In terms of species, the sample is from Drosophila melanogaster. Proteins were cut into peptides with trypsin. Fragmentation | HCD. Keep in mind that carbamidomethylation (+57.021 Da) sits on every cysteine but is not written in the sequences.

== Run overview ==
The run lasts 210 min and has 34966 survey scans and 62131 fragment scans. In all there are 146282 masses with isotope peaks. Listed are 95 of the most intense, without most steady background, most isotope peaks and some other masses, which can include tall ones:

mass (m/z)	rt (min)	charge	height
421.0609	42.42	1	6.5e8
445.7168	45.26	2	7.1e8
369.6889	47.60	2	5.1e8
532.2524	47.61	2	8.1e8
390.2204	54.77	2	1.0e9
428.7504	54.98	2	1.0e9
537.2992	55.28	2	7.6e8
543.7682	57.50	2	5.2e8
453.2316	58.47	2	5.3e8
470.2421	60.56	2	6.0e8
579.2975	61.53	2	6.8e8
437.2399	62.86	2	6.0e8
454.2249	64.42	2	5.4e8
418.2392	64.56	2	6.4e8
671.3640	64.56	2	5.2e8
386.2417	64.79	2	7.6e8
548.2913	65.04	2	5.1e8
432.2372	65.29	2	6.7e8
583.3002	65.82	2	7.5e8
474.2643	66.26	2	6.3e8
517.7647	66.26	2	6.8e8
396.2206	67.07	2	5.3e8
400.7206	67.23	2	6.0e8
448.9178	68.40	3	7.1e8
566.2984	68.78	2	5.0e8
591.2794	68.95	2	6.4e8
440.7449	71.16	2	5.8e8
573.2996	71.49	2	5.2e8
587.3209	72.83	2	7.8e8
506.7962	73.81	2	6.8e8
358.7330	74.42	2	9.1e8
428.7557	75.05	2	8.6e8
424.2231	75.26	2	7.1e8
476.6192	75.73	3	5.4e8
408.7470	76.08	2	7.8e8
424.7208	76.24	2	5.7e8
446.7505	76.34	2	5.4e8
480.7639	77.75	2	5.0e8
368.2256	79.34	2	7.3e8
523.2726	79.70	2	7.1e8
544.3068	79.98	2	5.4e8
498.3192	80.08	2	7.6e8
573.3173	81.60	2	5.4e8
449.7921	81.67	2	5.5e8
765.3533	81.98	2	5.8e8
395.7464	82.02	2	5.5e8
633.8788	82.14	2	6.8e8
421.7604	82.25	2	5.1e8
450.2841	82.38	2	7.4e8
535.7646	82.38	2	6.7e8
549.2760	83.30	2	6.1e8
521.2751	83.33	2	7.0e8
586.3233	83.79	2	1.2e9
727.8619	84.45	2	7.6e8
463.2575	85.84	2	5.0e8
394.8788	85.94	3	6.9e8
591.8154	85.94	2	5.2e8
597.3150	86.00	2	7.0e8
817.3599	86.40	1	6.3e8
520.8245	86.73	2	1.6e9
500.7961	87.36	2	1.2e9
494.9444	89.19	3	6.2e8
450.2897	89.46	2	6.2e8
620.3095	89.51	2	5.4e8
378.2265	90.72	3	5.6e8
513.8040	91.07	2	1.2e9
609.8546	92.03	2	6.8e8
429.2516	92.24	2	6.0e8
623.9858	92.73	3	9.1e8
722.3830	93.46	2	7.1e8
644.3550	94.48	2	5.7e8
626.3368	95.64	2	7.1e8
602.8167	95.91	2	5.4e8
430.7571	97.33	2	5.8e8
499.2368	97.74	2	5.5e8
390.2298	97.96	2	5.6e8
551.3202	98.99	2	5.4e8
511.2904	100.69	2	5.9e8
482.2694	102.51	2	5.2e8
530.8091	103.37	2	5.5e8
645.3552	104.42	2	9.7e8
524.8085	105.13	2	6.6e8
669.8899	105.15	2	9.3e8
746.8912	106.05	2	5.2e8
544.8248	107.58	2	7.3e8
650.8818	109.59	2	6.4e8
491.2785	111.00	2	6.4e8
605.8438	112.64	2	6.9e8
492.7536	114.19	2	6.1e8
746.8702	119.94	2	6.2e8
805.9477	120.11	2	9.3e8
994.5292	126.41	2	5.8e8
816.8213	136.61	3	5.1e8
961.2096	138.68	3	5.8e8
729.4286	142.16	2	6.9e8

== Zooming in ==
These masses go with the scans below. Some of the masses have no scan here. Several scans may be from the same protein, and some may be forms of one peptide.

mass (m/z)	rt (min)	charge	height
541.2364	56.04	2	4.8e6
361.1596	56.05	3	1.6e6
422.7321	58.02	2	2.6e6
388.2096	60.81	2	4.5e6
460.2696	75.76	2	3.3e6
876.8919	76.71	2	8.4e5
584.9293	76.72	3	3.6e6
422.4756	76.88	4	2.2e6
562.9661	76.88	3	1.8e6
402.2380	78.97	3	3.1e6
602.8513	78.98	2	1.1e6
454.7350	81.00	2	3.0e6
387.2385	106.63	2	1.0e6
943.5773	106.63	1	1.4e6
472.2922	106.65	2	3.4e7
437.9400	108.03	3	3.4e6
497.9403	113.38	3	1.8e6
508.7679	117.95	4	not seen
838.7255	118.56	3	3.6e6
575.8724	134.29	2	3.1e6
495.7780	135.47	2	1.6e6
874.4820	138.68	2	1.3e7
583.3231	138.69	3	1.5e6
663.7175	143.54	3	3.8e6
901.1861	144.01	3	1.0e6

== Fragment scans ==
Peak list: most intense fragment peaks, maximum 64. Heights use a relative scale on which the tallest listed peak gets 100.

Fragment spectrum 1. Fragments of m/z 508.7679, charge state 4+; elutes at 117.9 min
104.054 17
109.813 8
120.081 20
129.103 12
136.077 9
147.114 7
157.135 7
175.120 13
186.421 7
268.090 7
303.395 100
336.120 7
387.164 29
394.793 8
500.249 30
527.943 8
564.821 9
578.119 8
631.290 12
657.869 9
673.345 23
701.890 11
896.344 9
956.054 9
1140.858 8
Proposed peptides:
- RDDLMSSVWNSRPTVLR [high, 90%]
Source protein: Protein lethal(2)essential for life (l(2)efl, P82147)
Labelled peaks: 500.249 -> b4, 387.164 -> b3, 104.054 -> imm. M, 175.120 -> y1, 631.290 -> b5, 564.821 -> y9++, 657.869 -> y11++

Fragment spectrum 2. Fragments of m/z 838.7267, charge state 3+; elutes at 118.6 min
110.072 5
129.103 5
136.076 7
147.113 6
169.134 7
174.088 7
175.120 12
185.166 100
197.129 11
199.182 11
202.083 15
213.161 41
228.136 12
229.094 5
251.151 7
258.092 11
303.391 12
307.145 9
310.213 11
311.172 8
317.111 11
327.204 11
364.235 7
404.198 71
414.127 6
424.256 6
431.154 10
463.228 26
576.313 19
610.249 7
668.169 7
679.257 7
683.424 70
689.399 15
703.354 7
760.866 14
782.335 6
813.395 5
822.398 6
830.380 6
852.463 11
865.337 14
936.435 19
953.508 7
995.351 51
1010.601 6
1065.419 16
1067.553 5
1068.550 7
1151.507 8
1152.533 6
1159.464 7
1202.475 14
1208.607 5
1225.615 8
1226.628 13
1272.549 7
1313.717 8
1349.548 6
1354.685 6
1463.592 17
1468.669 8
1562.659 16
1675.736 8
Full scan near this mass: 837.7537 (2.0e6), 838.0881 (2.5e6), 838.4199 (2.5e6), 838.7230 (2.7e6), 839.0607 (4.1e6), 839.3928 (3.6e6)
Proposed peptides:
- VINSDNPVIVNFHAEWCDPCK [very high, 99%]
Source protein: EG:132E8.3 protein (Dmel\CG3719, O76877)
Labelled peaks: 185.166 -> a2, 404.198 -> y3, 213.161 -> b2, 936.435 -> y15++, 1463.592 -> y11, 1065.419 -> y8, 1562.659 -> y12, 202.083 -> NS internal, 1202.475 -> y9, 865.337 -> y6, 228.136 -> IN internal, 310.213 -> PVI internal, 327.204 -> b3, 258.092 -> PC internal, 317.111 -> NSD internal, 197.129 -> PV internal, 431.154 -> NSDN internal, 307.145 -> y2, 311.172 -> NPV internal, 1675.736 -> y13, 1151.507 -> y19++, 174.088 -> NS-CO internal, 679.257 -> y5, 169.134 -> PV-CO internal, 822.398 -> b8-NH3, 424.256 -> NPVI internal, 1349.548 -> y10, 147.113 -> y1, 110.072 -> imm. H, 129.103 -> y1-H2O

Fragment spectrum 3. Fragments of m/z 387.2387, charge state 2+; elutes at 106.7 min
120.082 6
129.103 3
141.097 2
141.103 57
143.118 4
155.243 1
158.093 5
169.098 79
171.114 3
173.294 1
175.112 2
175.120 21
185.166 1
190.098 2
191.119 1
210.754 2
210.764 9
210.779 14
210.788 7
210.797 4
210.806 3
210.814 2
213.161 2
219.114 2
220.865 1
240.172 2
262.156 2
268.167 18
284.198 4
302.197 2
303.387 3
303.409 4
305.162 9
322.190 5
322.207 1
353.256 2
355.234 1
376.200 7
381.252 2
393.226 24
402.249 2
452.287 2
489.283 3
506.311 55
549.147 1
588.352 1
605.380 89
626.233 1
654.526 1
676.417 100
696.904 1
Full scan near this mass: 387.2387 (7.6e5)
Proposed peptides:
- PAVLAFR [very high, 99%]
Source protein: EG:132E8.3 protein (Dmel\CG3719, O76877)
Labelled peaks: 676.417 -> y6, 605.380 -> y5, 169.098 -> b2, 141.103 -> a2, 506.311 -> y4, 393.226 -> y3, 175.120 -> y1, 268.167 -> b3, 305.162 -> y2-NH3, 376.200 -> y3-NH3, 120.082 -> imm. F, 322.190 -> y2, 158.093 -> y1-NH3, 143.118 -> AV-CO internal, 284.198 -> AVL internal, 489.283 -> y4-NH3, 171.114 -> AV internal, 213.161 -> VL internal, 381.252 -> b4, 452.287 -> b5, 219.114 -> AF internal, 353.256 -> a4, 240.172 -> a3, 191.119 -> AF-CO internal, 355.234 -> AVLA internal, 588.352 -> y5-NH3, 185.166 -> VL-CO internal

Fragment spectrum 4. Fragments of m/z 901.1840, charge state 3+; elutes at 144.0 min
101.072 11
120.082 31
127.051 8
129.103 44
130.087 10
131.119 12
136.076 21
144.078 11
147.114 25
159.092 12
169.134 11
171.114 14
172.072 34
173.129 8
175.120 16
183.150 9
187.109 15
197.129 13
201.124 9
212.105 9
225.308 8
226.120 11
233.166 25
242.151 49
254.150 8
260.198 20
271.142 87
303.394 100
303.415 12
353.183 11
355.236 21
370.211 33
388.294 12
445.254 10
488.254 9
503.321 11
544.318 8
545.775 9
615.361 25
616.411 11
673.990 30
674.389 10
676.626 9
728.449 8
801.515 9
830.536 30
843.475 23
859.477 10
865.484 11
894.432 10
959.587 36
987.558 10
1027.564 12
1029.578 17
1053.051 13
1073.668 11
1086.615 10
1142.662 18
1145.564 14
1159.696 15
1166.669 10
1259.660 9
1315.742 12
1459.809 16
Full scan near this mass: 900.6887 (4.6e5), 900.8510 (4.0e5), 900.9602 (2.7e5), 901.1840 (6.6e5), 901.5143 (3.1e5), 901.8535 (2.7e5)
Proposed peptides:
- NGVVVDKFIGLVDANSIETLIDKLK with an M+1 precursor [high, 95%]
Source protein: EG:132E8.3 protein (Dmel\CG3719, O76877)
Labelled peaks: 271.142 -> b3, 129.103 -> y1-H2O, 959.587 -> y8, 172.072 -> b2, 370.211 -> b4, 120.082 -> imm. F, 830.536 -> y7, 147.114 -> y1, 355.236 -> GVVV internal, 260.198 -> y2, 1142.662 -> b11, 1029.578 -> b10, 1459.809 -> y13, 1159.696 -> y10, 388.294 -> y3, 503.321 -> y4, 353.183 -> b4-NH3, 616.411 -> y5, 144.078 -> a2, 859.477 -> b8, 130.087 -> y1-NH3

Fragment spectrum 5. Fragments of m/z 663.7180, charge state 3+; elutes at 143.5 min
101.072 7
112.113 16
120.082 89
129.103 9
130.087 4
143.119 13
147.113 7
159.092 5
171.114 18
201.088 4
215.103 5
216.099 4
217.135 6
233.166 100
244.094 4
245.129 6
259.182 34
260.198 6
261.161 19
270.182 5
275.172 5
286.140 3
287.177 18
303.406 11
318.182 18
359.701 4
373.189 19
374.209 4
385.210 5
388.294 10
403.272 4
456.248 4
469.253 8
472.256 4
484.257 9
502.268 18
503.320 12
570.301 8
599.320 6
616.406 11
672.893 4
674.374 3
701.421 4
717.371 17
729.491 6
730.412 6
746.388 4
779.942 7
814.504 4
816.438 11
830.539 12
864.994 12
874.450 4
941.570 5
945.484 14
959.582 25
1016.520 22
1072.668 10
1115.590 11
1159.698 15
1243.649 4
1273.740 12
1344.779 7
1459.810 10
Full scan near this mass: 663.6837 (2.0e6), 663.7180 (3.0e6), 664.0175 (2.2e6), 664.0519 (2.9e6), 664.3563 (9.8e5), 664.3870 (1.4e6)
Proposed peptides:
- FIGLVDANSIETLIDKLK [very high, 99%]
Source protein: EG:132E8.3 protein (Dmel\CG3719, O76877)
Labelled peaks: 233.166 -> a2, 120.082 -> imm. F, 959.582 -> y8, 261.161 -> b2, 171.114 -> IG internal, 318.182 -> b3, 1159.698 -> y10, 143.119 -> IG-CO internal, 1273.740 -> y11, 864.994 -> y16++, 503.320 -> y4, 830.539 -> y7, 616.406 -> y5, 1072.668 -> y9, 1459.810 -> y13, 388.294 -> y3, 129.103 -> y1-H2O, 1344.779 -> y12, 779.942 -> y14++, 147.113 -> y1, 260.198 -> y2, 729.491 -> y6, 730.412 -> y13++, 385.210 -> GLVD internal, 215.103 -> VD internal, 270.182 -> GLV internal, 941.570 -> y8-H2O, 672.893 -> y12++, 130.087 -> y1-NH3, 286.140 -> VDA internal

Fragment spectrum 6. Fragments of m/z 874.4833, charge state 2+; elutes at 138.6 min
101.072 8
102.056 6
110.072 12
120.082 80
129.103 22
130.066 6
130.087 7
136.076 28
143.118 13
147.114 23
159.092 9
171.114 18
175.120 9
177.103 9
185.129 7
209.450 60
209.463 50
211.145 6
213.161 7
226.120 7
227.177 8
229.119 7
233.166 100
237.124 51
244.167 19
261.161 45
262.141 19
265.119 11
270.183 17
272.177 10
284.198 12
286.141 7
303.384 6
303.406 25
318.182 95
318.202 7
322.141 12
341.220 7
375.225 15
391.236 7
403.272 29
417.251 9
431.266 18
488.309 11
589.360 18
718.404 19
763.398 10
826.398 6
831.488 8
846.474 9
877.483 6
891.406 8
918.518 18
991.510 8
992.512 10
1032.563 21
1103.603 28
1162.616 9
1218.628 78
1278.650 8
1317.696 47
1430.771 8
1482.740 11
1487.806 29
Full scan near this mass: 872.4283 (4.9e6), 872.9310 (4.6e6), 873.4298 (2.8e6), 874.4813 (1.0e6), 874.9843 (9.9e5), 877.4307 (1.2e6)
Relative to scan 5, the neutral mass is about 241.18 Da lighter. The peaks in common include that scan's b2, b3 and y1. Moved by the same mass: that scan's y4 to 262.141 (y2 here), y5 to 375.225 (y3 here), y6 to 488.309 (y4 here), y7 to 589.360 (y5 here), y8 to 718.404 (y6 here).
Proposed peptides:
- FIGLVDANSIETLIDK [very high, 99%]
Source protein: EG:132E8.3 protein (Dmel\CG3719, O76877)
Labelled peaks: 233.166 -> a2, 318.182 -> b3, 120.082 -> imm. F, 1218.628 -> y11, 1317.696 -> y12, 261.161 -> b2, 1487.806 -> y14, 403.272 -> a4, 1103.603 -> y10, 147.114 -> y1, 129.103 -> y1-H2O, 1032.563 -> y9, 262.141 -> y2, 718.404 -> y6, 171.114 -> IG internal, 589.360 -> y5, 918.518 -> y8, 431.266 -> b4, 270.183 -> GLV internal, 375.225 -> y3, 143.118 -> IG-CO internal, 284.198 -> IGL internal, 488.309 -> y4, 831.488 -> y7, 1430.771 -> y13, 227.177 -> LI internal, 286.141 -> VDA internal, 213.161 -> LV internal, 130.087 -> y1-NH3, 229.119 -> ID internal, 102.056 -> imm. E

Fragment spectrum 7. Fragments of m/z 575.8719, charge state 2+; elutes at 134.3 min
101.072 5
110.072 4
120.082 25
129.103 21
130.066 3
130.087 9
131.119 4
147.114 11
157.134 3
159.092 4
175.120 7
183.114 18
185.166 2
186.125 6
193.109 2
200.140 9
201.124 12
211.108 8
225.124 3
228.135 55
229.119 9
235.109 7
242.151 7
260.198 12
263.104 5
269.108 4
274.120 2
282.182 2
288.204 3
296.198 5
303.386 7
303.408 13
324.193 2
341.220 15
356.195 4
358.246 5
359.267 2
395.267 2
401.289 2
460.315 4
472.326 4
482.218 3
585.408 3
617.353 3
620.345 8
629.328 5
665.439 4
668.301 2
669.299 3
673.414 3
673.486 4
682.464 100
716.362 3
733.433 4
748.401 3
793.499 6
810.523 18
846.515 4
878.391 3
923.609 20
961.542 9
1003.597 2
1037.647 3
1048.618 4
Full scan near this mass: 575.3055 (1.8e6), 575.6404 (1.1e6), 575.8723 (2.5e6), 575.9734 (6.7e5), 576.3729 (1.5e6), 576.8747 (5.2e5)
Proposed peptides:
- LNLQPLALLR [very high, 99%]
Source protein: Uncharacterized protein, isoform A (Dmel\CG9147, Q9VMI0)
Labelled peaks: 682.464 -> y6, 228.135 -> b2, 923.609 -> y8, 810.523 -> y7, 341.220 -> b3, 200.140 -> a2, 211.108 -> b2-NH3, 175.120 -> y1, 242.151 -> LQ internal, 793.499 -> y7-NH3, 101.072 -> imm. Q, 733.433 -> b7-NH3, 846.515 -> b8-NH3, 356.195 -> NLQ internal, 472.326 -> y4, 665.439 -> y6-NH3, 1037.647 -> y9, 288.204 -> y2, 585.408 -> y5, 401.289 -> y3, 324.193 -> b3-NH3, 395.267 -> PLAL internal, 282.182 -> PLA internal
Probably mixed in: LDFDSGKDLLCTVLK, 3+, precursor 575.31. Ions: 147.114 -> y1, 229.119 -> b2, 260.198 -> y2, 359.267 -> y3, 460.315 -> y4, 620.345 -> y5, 878.391 -> b8, 961.542 -> y8

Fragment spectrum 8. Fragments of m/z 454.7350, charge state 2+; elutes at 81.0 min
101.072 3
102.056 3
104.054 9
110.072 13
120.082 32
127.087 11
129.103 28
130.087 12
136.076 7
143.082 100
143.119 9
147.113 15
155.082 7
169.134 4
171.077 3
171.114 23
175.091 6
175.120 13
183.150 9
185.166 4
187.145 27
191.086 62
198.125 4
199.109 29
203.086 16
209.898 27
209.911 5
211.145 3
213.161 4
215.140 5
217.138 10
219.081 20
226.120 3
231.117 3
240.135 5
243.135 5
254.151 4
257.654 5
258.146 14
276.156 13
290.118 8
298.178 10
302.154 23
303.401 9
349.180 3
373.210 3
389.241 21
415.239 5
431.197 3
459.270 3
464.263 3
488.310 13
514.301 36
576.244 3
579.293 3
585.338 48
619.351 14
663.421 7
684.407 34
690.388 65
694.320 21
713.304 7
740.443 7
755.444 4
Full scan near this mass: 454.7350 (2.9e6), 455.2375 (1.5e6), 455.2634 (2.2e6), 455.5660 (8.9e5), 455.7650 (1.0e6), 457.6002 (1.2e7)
Proposed peptides:
- SMAMVLEK [very high, 99%]
Source protein: Uncharacterized protein, isoform A (Dmel\CG9147, Q9VMI0)
Labelled peaks: 690.388 -> y6, 191.086 -> a2, 129.103 -> y1-H2O, 302.154 -> AMV internal, 389.241 -> y3, 219.081 -> b2, 147.113 -> y1, 619.351 -> y5, 258.146 -> y2-H2O, 276.156 -> y2, 488.310 -> y4, 130.087 -> y1-NH3, 104.054 -> imm. M, 290.118 -> b3, 415.239 -> AMVL internal, 102.056 -> imm. E

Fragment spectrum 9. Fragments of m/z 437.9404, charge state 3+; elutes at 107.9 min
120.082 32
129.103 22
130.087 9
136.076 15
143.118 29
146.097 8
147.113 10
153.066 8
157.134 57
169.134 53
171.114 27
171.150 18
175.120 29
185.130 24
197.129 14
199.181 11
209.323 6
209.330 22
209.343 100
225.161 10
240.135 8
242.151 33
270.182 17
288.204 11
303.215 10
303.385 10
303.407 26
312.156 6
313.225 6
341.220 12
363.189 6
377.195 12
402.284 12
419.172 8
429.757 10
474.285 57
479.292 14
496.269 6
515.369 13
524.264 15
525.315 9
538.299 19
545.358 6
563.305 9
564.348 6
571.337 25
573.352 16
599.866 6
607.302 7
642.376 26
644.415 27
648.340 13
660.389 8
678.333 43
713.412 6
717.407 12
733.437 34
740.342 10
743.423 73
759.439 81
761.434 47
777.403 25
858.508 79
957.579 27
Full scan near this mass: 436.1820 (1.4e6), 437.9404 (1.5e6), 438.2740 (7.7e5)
Proposed peptides:
- LAGLVVDELVKR [very high, 99%]
Source protein: Uncharacterized protein, isoform A (Dmel\CG9147, Q9VMI0)
Labelled peaks: 759.439 -> y6, 858.508 -> y7, 157.134 -> a2, 242.151 -> b3, 175.120 -> y1, 644.415 -> y5, 957.579 -> y8, 185.130 -> b2, 270.182 -> GLV internal, 479.292 -> y8++, 515.369 -> y4, 402.284 -> y3, 341.220 -> AGLV internal, 429.757 -> y7++, 303.215 -> y2, 599.866 -> y11++, 564.348 -> y10++

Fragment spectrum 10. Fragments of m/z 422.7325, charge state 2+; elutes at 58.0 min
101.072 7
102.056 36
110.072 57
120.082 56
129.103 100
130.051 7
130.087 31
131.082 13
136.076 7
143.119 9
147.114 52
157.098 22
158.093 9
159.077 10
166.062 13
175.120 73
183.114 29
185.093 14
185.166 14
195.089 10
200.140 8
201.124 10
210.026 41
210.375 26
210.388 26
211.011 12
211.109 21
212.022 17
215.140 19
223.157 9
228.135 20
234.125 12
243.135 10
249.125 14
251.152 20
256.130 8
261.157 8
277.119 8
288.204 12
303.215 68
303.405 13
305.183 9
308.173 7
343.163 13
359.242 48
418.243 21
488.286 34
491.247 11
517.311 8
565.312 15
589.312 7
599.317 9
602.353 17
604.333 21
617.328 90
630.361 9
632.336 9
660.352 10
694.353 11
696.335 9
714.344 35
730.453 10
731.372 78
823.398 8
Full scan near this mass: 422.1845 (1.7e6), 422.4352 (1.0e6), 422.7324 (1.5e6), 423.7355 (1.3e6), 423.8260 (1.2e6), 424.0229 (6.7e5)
Proposed peptides:
- LNEEALR [very high, 98%]
Source protein: Uncharacterized protein, isoform A (Dmel\CG9147, Q9VMI0)
Labelled peaks: 617.328 -> y5, 731.372 -> y6, 175.120 -> y1, 359.242 -> y3, 102.056 -> imm. E, 714.344 -> y6-NH3, 488.286 -> y4, 211.109 -> b2-NH3, 228.135 -> b2, 288.204 -> y2, 599.317 -> y5-H2O, 158.093 -> y1-NH3, 200.140 -> a2

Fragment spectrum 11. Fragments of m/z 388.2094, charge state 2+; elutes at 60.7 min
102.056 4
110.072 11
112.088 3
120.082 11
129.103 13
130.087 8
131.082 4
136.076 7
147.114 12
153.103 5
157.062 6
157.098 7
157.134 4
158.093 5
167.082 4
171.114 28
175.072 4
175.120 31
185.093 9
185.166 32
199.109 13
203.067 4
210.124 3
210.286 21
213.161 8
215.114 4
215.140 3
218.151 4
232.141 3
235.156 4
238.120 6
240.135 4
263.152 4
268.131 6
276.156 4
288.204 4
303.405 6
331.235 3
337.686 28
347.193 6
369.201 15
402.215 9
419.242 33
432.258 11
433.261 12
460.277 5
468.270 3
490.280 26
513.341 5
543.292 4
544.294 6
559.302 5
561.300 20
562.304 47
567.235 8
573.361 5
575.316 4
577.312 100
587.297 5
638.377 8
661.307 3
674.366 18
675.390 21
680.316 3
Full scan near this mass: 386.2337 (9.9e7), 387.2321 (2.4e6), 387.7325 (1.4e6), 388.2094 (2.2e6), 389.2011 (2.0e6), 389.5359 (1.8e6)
Proposed peptides:
- TPSAPFR [very high, 99%]
Source protein: Uncharacterized protein, isoform A (Dmel\CG9147, Q9VMI0)
Labelled peaks: 577.312 -> y5, 419.242 -> y3, 175.120 -> y1, 337.686 -> y6++, 171.114 -> a2, 490.280 -> y4, 674.366 -> y6, 199.109 -> b2, 120.082 -> imm. F, 402.215 -> y3-NH3, 185.093 -> PS internal, 157.098 -> PS-CO internal, 268.131 -> b3-H2O, 559.302 -> y5-H2O, 158.093 -> y1-NH3, 167.082 -> PS-H2O internal, 112.088 -> imm. R-NH3

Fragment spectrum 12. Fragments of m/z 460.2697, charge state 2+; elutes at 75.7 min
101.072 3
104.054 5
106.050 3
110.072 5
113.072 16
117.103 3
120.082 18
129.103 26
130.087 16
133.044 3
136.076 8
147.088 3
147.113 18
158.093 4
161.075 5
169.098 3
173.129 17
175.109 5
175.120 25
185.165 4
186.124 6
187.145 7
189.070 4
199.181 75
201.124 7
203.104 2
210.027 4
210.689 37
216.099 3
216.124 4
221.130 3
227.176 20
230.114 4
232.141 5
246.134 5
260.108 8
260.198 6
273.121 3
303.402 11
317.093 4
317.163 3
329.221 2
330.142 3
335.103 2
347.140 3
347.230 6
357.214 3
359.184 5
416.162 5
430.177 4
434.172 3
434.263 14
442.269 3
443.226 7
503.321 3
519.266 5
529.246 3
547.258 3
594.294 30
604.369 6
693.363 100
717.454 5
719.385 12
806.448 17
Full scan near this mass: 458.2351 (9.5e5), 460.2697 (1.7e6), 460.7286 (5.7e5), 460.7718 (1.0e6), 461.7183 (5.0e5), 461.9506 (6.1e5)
Proposed peptides:
- LIVCSSLK [very high, 99%]
Source protein: Uncharacterized protein, isoform A (Dmel\CG9147, Q9VMI0)
Labelled peaks: 693.363 -> y6, 199.181 -> a2, 594.294 -> y5, 129.103 -> y1-H2O, 227.176 -> b2, 147.113 -> y1, 173.129 -> SL-CO internal, 806.448 -> y7, 130.087 -> y1-NH3, 434.263 -> y4, 260.108 -> VC internal, 201.124 -> SL internal, 347.230 -> y3, 260.198 -> y2, 317.093 -> CSS-H2O internal, 133.044 -> imm. C(cam), 434.172 -> VCSS internal, 347.140 -> VCS internal, 329.221 -> y3-H2O, 335.103 -> CSS internal

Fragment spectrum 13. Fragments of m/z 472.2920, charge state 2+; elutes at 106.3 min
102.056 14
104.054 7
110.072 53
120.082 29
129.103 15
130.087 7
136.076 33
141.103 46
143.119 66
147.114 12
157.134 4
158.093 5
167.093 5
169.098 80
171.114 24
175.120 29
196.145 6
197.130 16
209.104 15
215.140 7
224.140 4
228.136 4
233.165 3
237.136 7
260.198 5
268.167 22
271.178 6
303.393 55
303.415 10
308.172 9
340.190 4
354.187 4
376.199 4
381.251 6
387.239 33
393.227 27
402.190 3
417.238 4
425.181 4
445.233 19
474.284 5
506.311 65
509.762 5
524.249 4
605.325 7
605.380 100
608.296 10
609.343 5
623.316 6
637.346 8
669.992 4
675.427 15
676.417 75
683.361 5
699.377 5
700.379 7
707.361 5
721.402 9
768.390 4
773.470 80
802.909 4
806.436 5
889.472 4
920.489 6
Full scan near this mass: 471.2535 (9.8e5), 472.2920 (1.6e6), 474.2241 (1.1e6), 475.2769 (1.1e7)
Compared with scan 3, this peptide measures about 170.11 Da heavier. The two peak together, so the shorter may have broken off the longer in the ion source. Shared peaks include scan 3's y1, y3, y4, y5 and y6.
Proposed peptides:
- AVPAVLAFR [very high, 99%]
Source protein: EG:132E8.3 protein (Dmel\CG3719, O76877)
Labelled peaks: 605.380 -> y5, 773.470 -> y7, 169.098 -> PA internal, 676.417 -> y6, 143.119 -> a2, 506.311 -> y4, 141.103 -> PA-CO internal, 387.239 -> y7++, 120.082 -> imm. F, 175.120 -> y1, 393.227 -> y3, 171.114 -> b2, 268.167 -> b3, 197.130 -> VP internal, 381.251 -> PAVL internal, 158.093 -> y1-NH3, 376.199 -> y3-NH3

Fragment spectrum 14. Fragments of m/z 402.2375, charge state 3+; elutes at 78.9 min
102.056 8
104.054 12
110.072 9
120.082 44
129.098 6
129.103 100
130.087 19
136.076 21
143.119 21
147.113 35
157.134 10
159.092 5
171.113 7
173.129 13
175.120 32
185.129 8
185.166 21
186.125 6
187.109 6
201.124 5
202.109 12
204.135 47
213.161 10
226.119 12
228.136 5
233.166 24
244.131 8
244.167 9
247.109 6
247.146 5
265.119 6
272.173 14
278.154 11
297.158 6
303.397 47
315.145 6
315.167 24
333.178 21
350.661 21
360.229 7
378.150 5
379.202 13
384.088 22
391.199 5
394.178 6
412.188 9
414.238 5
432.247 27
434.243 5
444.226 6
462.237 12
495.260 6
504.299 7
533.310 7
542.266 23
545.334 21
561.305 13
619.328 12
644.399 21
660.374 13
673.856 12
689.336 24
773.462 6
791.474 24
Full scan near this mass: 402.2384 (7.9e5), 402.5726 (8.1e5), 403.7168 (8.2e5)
Proposed peptides:
- VADKFVIVEGK [very high, 99%]
Source protein: Protein lethal(2)essential for life (l(2)efl, P82147)
Labelled peaks: 129.103 -> y1-H2O, 204.135 -> y2, 120.082 -> imm. F, 147.113 -> y1, 432.247 -> y4, 315.167 -> y3-H2O, 791.474 -> y7, 644.399 -> y6, 545.334 -> y5, 333.178 -> y3, 143.119 -> a2, 130.087 -> y1-NH3, 561.305 -> b5, 660.374 -> b6, 462.237 -> ADKF internal, 102.056 -> imm. E, 171.113 -> b2, 533.310 -> a5, 360.229 -> FVI internal, 186.125 -> y2-H2O, 773.462 -> b7, 187.109 -> y2-NH3, 414.238 -> b4, 391.199 -> DKF internal

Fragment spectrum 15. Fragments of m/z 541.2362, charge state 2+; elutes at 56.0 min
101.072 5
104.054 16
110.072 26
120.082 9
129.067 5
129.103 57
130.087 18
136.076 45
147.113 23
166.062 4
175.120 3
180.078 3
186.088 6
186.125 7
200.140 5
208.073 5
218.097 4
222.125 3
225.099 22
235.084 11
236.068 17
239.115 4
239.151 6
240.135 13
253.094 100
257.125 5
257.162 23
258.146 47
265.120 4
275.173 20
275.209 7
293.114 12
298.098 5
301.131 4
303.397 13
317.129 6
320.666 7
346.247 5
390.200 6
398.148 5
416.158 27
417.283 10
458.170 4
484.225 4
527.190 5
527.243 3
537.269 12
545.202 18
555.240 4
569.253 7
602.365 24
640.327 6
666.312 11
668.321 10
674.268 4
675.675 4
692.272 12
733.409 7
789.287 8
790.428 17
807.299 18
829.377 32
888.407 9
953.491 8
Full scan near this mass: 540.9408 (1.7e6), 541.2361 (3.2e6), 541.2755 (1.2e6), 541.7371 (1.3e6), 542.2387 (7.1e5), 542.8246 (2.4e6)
Proposed peptides:
- DHYEFDQK [very high, 99%]
Source protein: EG:132E8.3 protein (Dmel\CG3719, O76877)
Labelled peaks: 253.094 -> b2, 129.103 -> y1-H2O, 258.146 -> y2-NH3, 136.076 -> imm. Y, 829.377 -> y6, 416.158 -> b3, 110.072 -> imm. H, 147.113 -> y1, 257.162 -> y2-H2O, 225.099 -> a2, 275.173 -> y2, 807.299 -> b6, 545.202 -> b4, 130.087 -> y1-NH3, 293.114 -> YE internal, 692.272 -> b5, 537.269 -> y4, 666.312 -> y5, 235.084 -> b2-H2O, 120.082 -> imm. F, 789.287 -> b6-H2O, 390.200 -> y3, 398.148 -> b3-H2O, 101.072 -> imm. Q, 527.190 -> b4-H2O, 301.131 -> HY internal, 265.120 -> YE-CO internal

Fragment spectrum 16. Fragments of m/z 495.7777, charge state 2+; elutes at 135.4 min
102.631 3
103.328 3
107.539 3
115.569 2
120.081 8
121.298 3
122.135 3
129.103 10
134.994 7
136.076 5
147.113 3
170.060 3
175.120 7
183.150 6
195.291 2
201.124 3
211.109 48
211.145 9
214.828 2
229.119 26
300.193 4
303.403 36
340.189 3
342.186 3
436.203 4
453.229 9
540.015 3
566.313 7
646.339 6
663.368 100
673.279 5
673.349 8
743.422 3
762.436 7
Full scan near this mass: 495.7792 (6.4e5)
Proposed peptides:
- [+42.0106]-SVVPLMFR [very high, 99%]
Source protein: Protein lethal(2)essential for life (l(2)efl, P82147)
Labelled peaks: 663.368 -> y5, 211.109 -> b2-H2O, 229.119 -> b2, 211.145 -> PL internal, 453.229 -> y3, 120.081 -> imm. F, 175.120 -> y1, 762.436 -> y6, 566.313 -> y4, 646.339 -> y5-NH3, 183.150 -> PL-CO internal, 300.193 -> a3, 436.203 -> y3-NH3, 201.124 -> a2, 342.186 -> PLM internal

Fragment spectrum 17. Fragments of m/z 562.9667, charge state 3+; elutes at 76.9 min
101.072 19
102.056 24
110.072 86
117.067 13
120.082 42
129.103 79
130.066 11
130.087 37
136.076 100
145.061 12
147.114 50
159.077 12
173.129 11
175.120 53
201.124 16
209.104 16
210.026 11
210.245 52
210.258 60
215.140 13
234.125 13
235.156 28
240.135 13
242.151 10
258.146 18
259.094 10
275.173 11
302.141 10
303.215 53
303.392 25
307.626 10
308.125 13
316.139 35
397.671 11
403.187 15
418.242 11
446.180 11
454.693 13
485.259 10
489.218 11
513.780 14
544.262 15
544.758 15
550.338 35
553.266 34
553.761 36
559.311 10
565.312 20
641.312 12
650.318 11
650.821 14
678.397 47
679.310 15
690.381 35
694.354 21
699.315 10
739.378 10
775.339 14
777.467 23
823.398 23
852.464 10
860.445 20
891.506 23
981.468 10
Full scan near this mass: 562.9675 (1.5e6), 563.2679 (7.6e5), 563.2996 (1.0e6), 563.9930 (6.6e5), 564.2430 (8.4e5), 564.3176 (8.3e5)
Proposed peptides:
- SGYLRPWHTNSLQK [very high, 99%]
Source protein: Protein lethal(2)essential for life (l(2)efl, P82147)
Labelled peaks: 136.076 -> imm. Y, 110.072 -> imm. H, 129.103 -> y1-H2O, 147.114 -> y1, 130.087 -> y1-NH3, 690.381 -> y6, 860.445 -> b7, 101.072 -> imm. Q, 258.146 -> y2-NH3, 650.821 -> b11++ isotope, 308.125 -> b3, 117.067 -> a2, 145.061 -> b2, 641.312 -> b11-H2O++, 650.318 -> b11++, 275.173 -> y2

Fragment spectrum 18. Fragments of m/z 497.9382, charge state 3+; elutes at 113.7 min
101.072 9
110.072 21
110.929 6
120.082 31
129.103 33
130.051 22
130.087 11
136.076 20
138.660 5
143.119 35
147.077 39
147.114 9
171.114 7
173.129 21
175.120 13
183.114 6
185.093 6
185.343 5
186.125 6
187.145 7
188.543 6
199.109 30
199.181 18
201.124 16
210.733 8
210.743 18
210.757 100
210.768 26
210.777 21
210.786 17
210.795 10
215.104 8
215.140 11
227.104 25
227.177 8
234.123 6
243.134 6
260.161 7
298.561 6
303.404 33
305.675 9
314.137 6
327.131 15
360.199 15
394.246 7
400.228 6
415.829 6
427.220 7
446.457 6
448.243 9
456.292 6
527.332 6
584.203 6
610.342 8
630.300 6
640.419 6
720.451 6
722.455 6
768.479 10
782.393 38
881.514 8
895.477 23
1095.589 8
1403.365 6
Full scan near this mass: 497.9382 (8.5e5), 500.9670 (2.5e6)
Proposed peptides:
- GIPESILGDLHANR [very high, 99%]
Source protein: Uncharacterized protein, isoform A (Dmel\CG9147, Q9VMI0)
Labelled peaks: 782.393 -> y7, 143.119 -> a2, 895.477 -> y8, 110.072 -> imm. H, 360.199 -> y3, 175.120 -> y1, 448.243 -> y8++, 305.675 -> y5++, 610.342 -> y5, 1095.589 -> y10, 171.114 -> b2, 427.220 -> IPES internal, 314.137 -> PES internal

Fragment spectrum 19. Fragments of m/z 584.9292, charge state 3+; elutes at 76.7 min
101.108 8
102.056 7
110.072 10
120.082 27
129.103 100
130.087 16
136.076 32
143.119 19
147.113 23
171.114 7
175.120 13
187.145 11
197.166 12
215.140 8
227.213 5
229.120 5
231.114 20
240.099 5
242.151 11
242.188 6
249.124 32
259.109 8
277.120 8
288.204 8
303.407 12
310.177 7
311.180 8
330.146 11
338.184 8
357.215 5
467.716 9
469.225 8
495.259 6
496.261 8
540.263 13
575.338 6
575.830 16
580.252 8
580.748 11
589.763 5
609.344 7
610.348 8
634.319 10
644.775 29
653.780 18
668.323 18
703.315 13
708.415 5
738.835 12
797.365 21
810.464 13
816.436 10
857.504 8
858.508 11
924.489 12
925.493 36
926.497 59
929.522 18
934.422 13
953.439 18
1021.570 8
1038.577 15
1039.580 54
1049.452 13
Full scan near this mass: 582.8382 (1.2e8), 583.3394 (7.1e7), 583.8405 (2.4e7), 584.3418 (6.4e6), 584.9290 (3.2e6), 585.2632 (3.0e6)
Proposed peptides:
- EFAVEQDHEQAM[+15.9949]FR [very high, 99%]
Source protein: Uncharacterized protein, isoform A (Dmel\CG9147, Q9VMI0)
Labelled peaks: 249.124 -> a2, 644.775 -> y10-H2O++, 120.082 -> imm. F, 797.365 -> y6, 668.323 -> y5, 653.780 -> y10++, 703.315 -> y11++, 175.120 -> y1, 540.263 -> y4, 1049.452 -> y8, 934.422 -> y7, 738.835 -> y12++, 330.146 -> b3-H2O, 580.748 -> y9-NH3++, 110.072 -> imm. H, 467.716 -> y7++, 277.120 -> b2, 469.225 -> y3, 580.252 -> y9-H2O++, 259.109 -> b2-H2O, 102.056 -> a1

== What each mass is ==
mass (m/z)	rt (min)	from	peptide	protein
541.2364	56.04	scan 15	DHYEFDQK	EG:132E8.3 protein (O76877)
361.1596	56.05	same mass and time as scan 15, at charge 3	DHYEFDQK	EG:132E8.3 protein (O76877)
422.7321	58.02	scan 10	LNEEALR	Uncharacterized protein, isoform A (Q9VMI0)
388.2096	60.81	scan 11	TPSAPFR	Uncharacterized protein, isoform A (Q9VMI0)
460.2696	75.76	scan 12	LIVCSSLK	Uncharacterized protein, isoform A (Q9VMI0)
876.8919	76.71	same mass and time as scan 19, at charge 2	EFAVEQDHEQAM[+15.9949]FR	Uncharacterized protein, isoform A (Q9VMI0)
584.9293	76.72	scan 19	EFAVEQDHEQAM[+15.9949]FR	Uncharacterized protein, isoform A (Q9VMI0)
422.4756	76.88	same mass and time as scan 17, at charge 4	SGYLRPWHTNSLQK	l(2)efl
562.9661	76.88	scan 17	SGYLRPWHTNSLQK	l(2)efl
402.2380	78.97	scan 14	VADKFVIVEGK	l(2)efl
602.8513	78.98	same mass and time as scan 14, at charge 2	VADKFVIVEGK	l(2)efl
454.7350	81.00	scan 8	SMAMVLEK	Uncharacterized protein, isoform A (Q9VMI0)
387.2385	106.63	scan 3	PAVLAFR	EG:132E8.3 protein (O76877)
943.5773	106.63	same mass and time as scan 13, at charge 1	AVPAVLAFR	EG:132E8.3 protein (O76877)
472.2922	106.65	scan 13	AVPAVLAFR	EG:132E8.3 protein (O76877)
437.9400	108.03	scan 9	LAGLVVDELVKR	Uncharacterized protein, isoform A (Q9VMI0)
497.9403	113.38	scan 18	GIPESILGDLHANR	Uncharacterized protein, isoform A (Q9VMI0)
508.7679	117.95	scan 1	RDDLMSSVWNSRPTVLR	l(2)efl
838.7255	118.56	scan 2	VINSDNPVIVNFHAEWCDPCK	EG:132E8.3 protein (O76877)
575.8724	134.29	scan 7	LNLQPLALLR	Uncharacterized protein, isoform A (Q9VMI0)
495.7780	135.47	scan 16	[+42.0106]-SVVPLMFR	l(2)efl
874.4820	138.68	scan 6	FIGLVDANSIETLIDK	EG:132E8.3 protein (O76877)
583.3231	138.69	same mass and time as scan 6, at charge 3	FIGLVDANSIETLIDK	EG:132E8.3 protein (O76877)
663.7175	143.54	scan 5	FIGLVDANSIETLIDKLK	EG:132E8.3 protein (O76877)
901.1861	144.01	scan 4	NGVVVDKFIGLVDANSIETLIDKLK with an M+1 precursor	EG:132E8.3 protein (O76877)

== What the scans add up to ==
- Scans 1, 14, 16 and 17: 4 peptides of Protein lethal(2)essential for life (l(2)efl, P82147). These scans cover residues 2-9, 35-65 and 97-107 of its 187 residues.
- Scans 2, 3, 4, 5, 6, 13 and 15: 7 peptides of EG:132E8.3 protein (Dmel\CG3719, O76877). These scans cover residues 55-83 and 120-153 of its 160 residues.
- Scans 7, 8, 9, 10, 11, 12, 18 and 19: 8 peptides of Uncharacterized protein, isoform A (Dmel\CG9147, Q9VMI0). These scans cover residues 39-45, 51-62, 73-80, 194-217, 241-254, 293-300 and 378-384 of its 391 residues.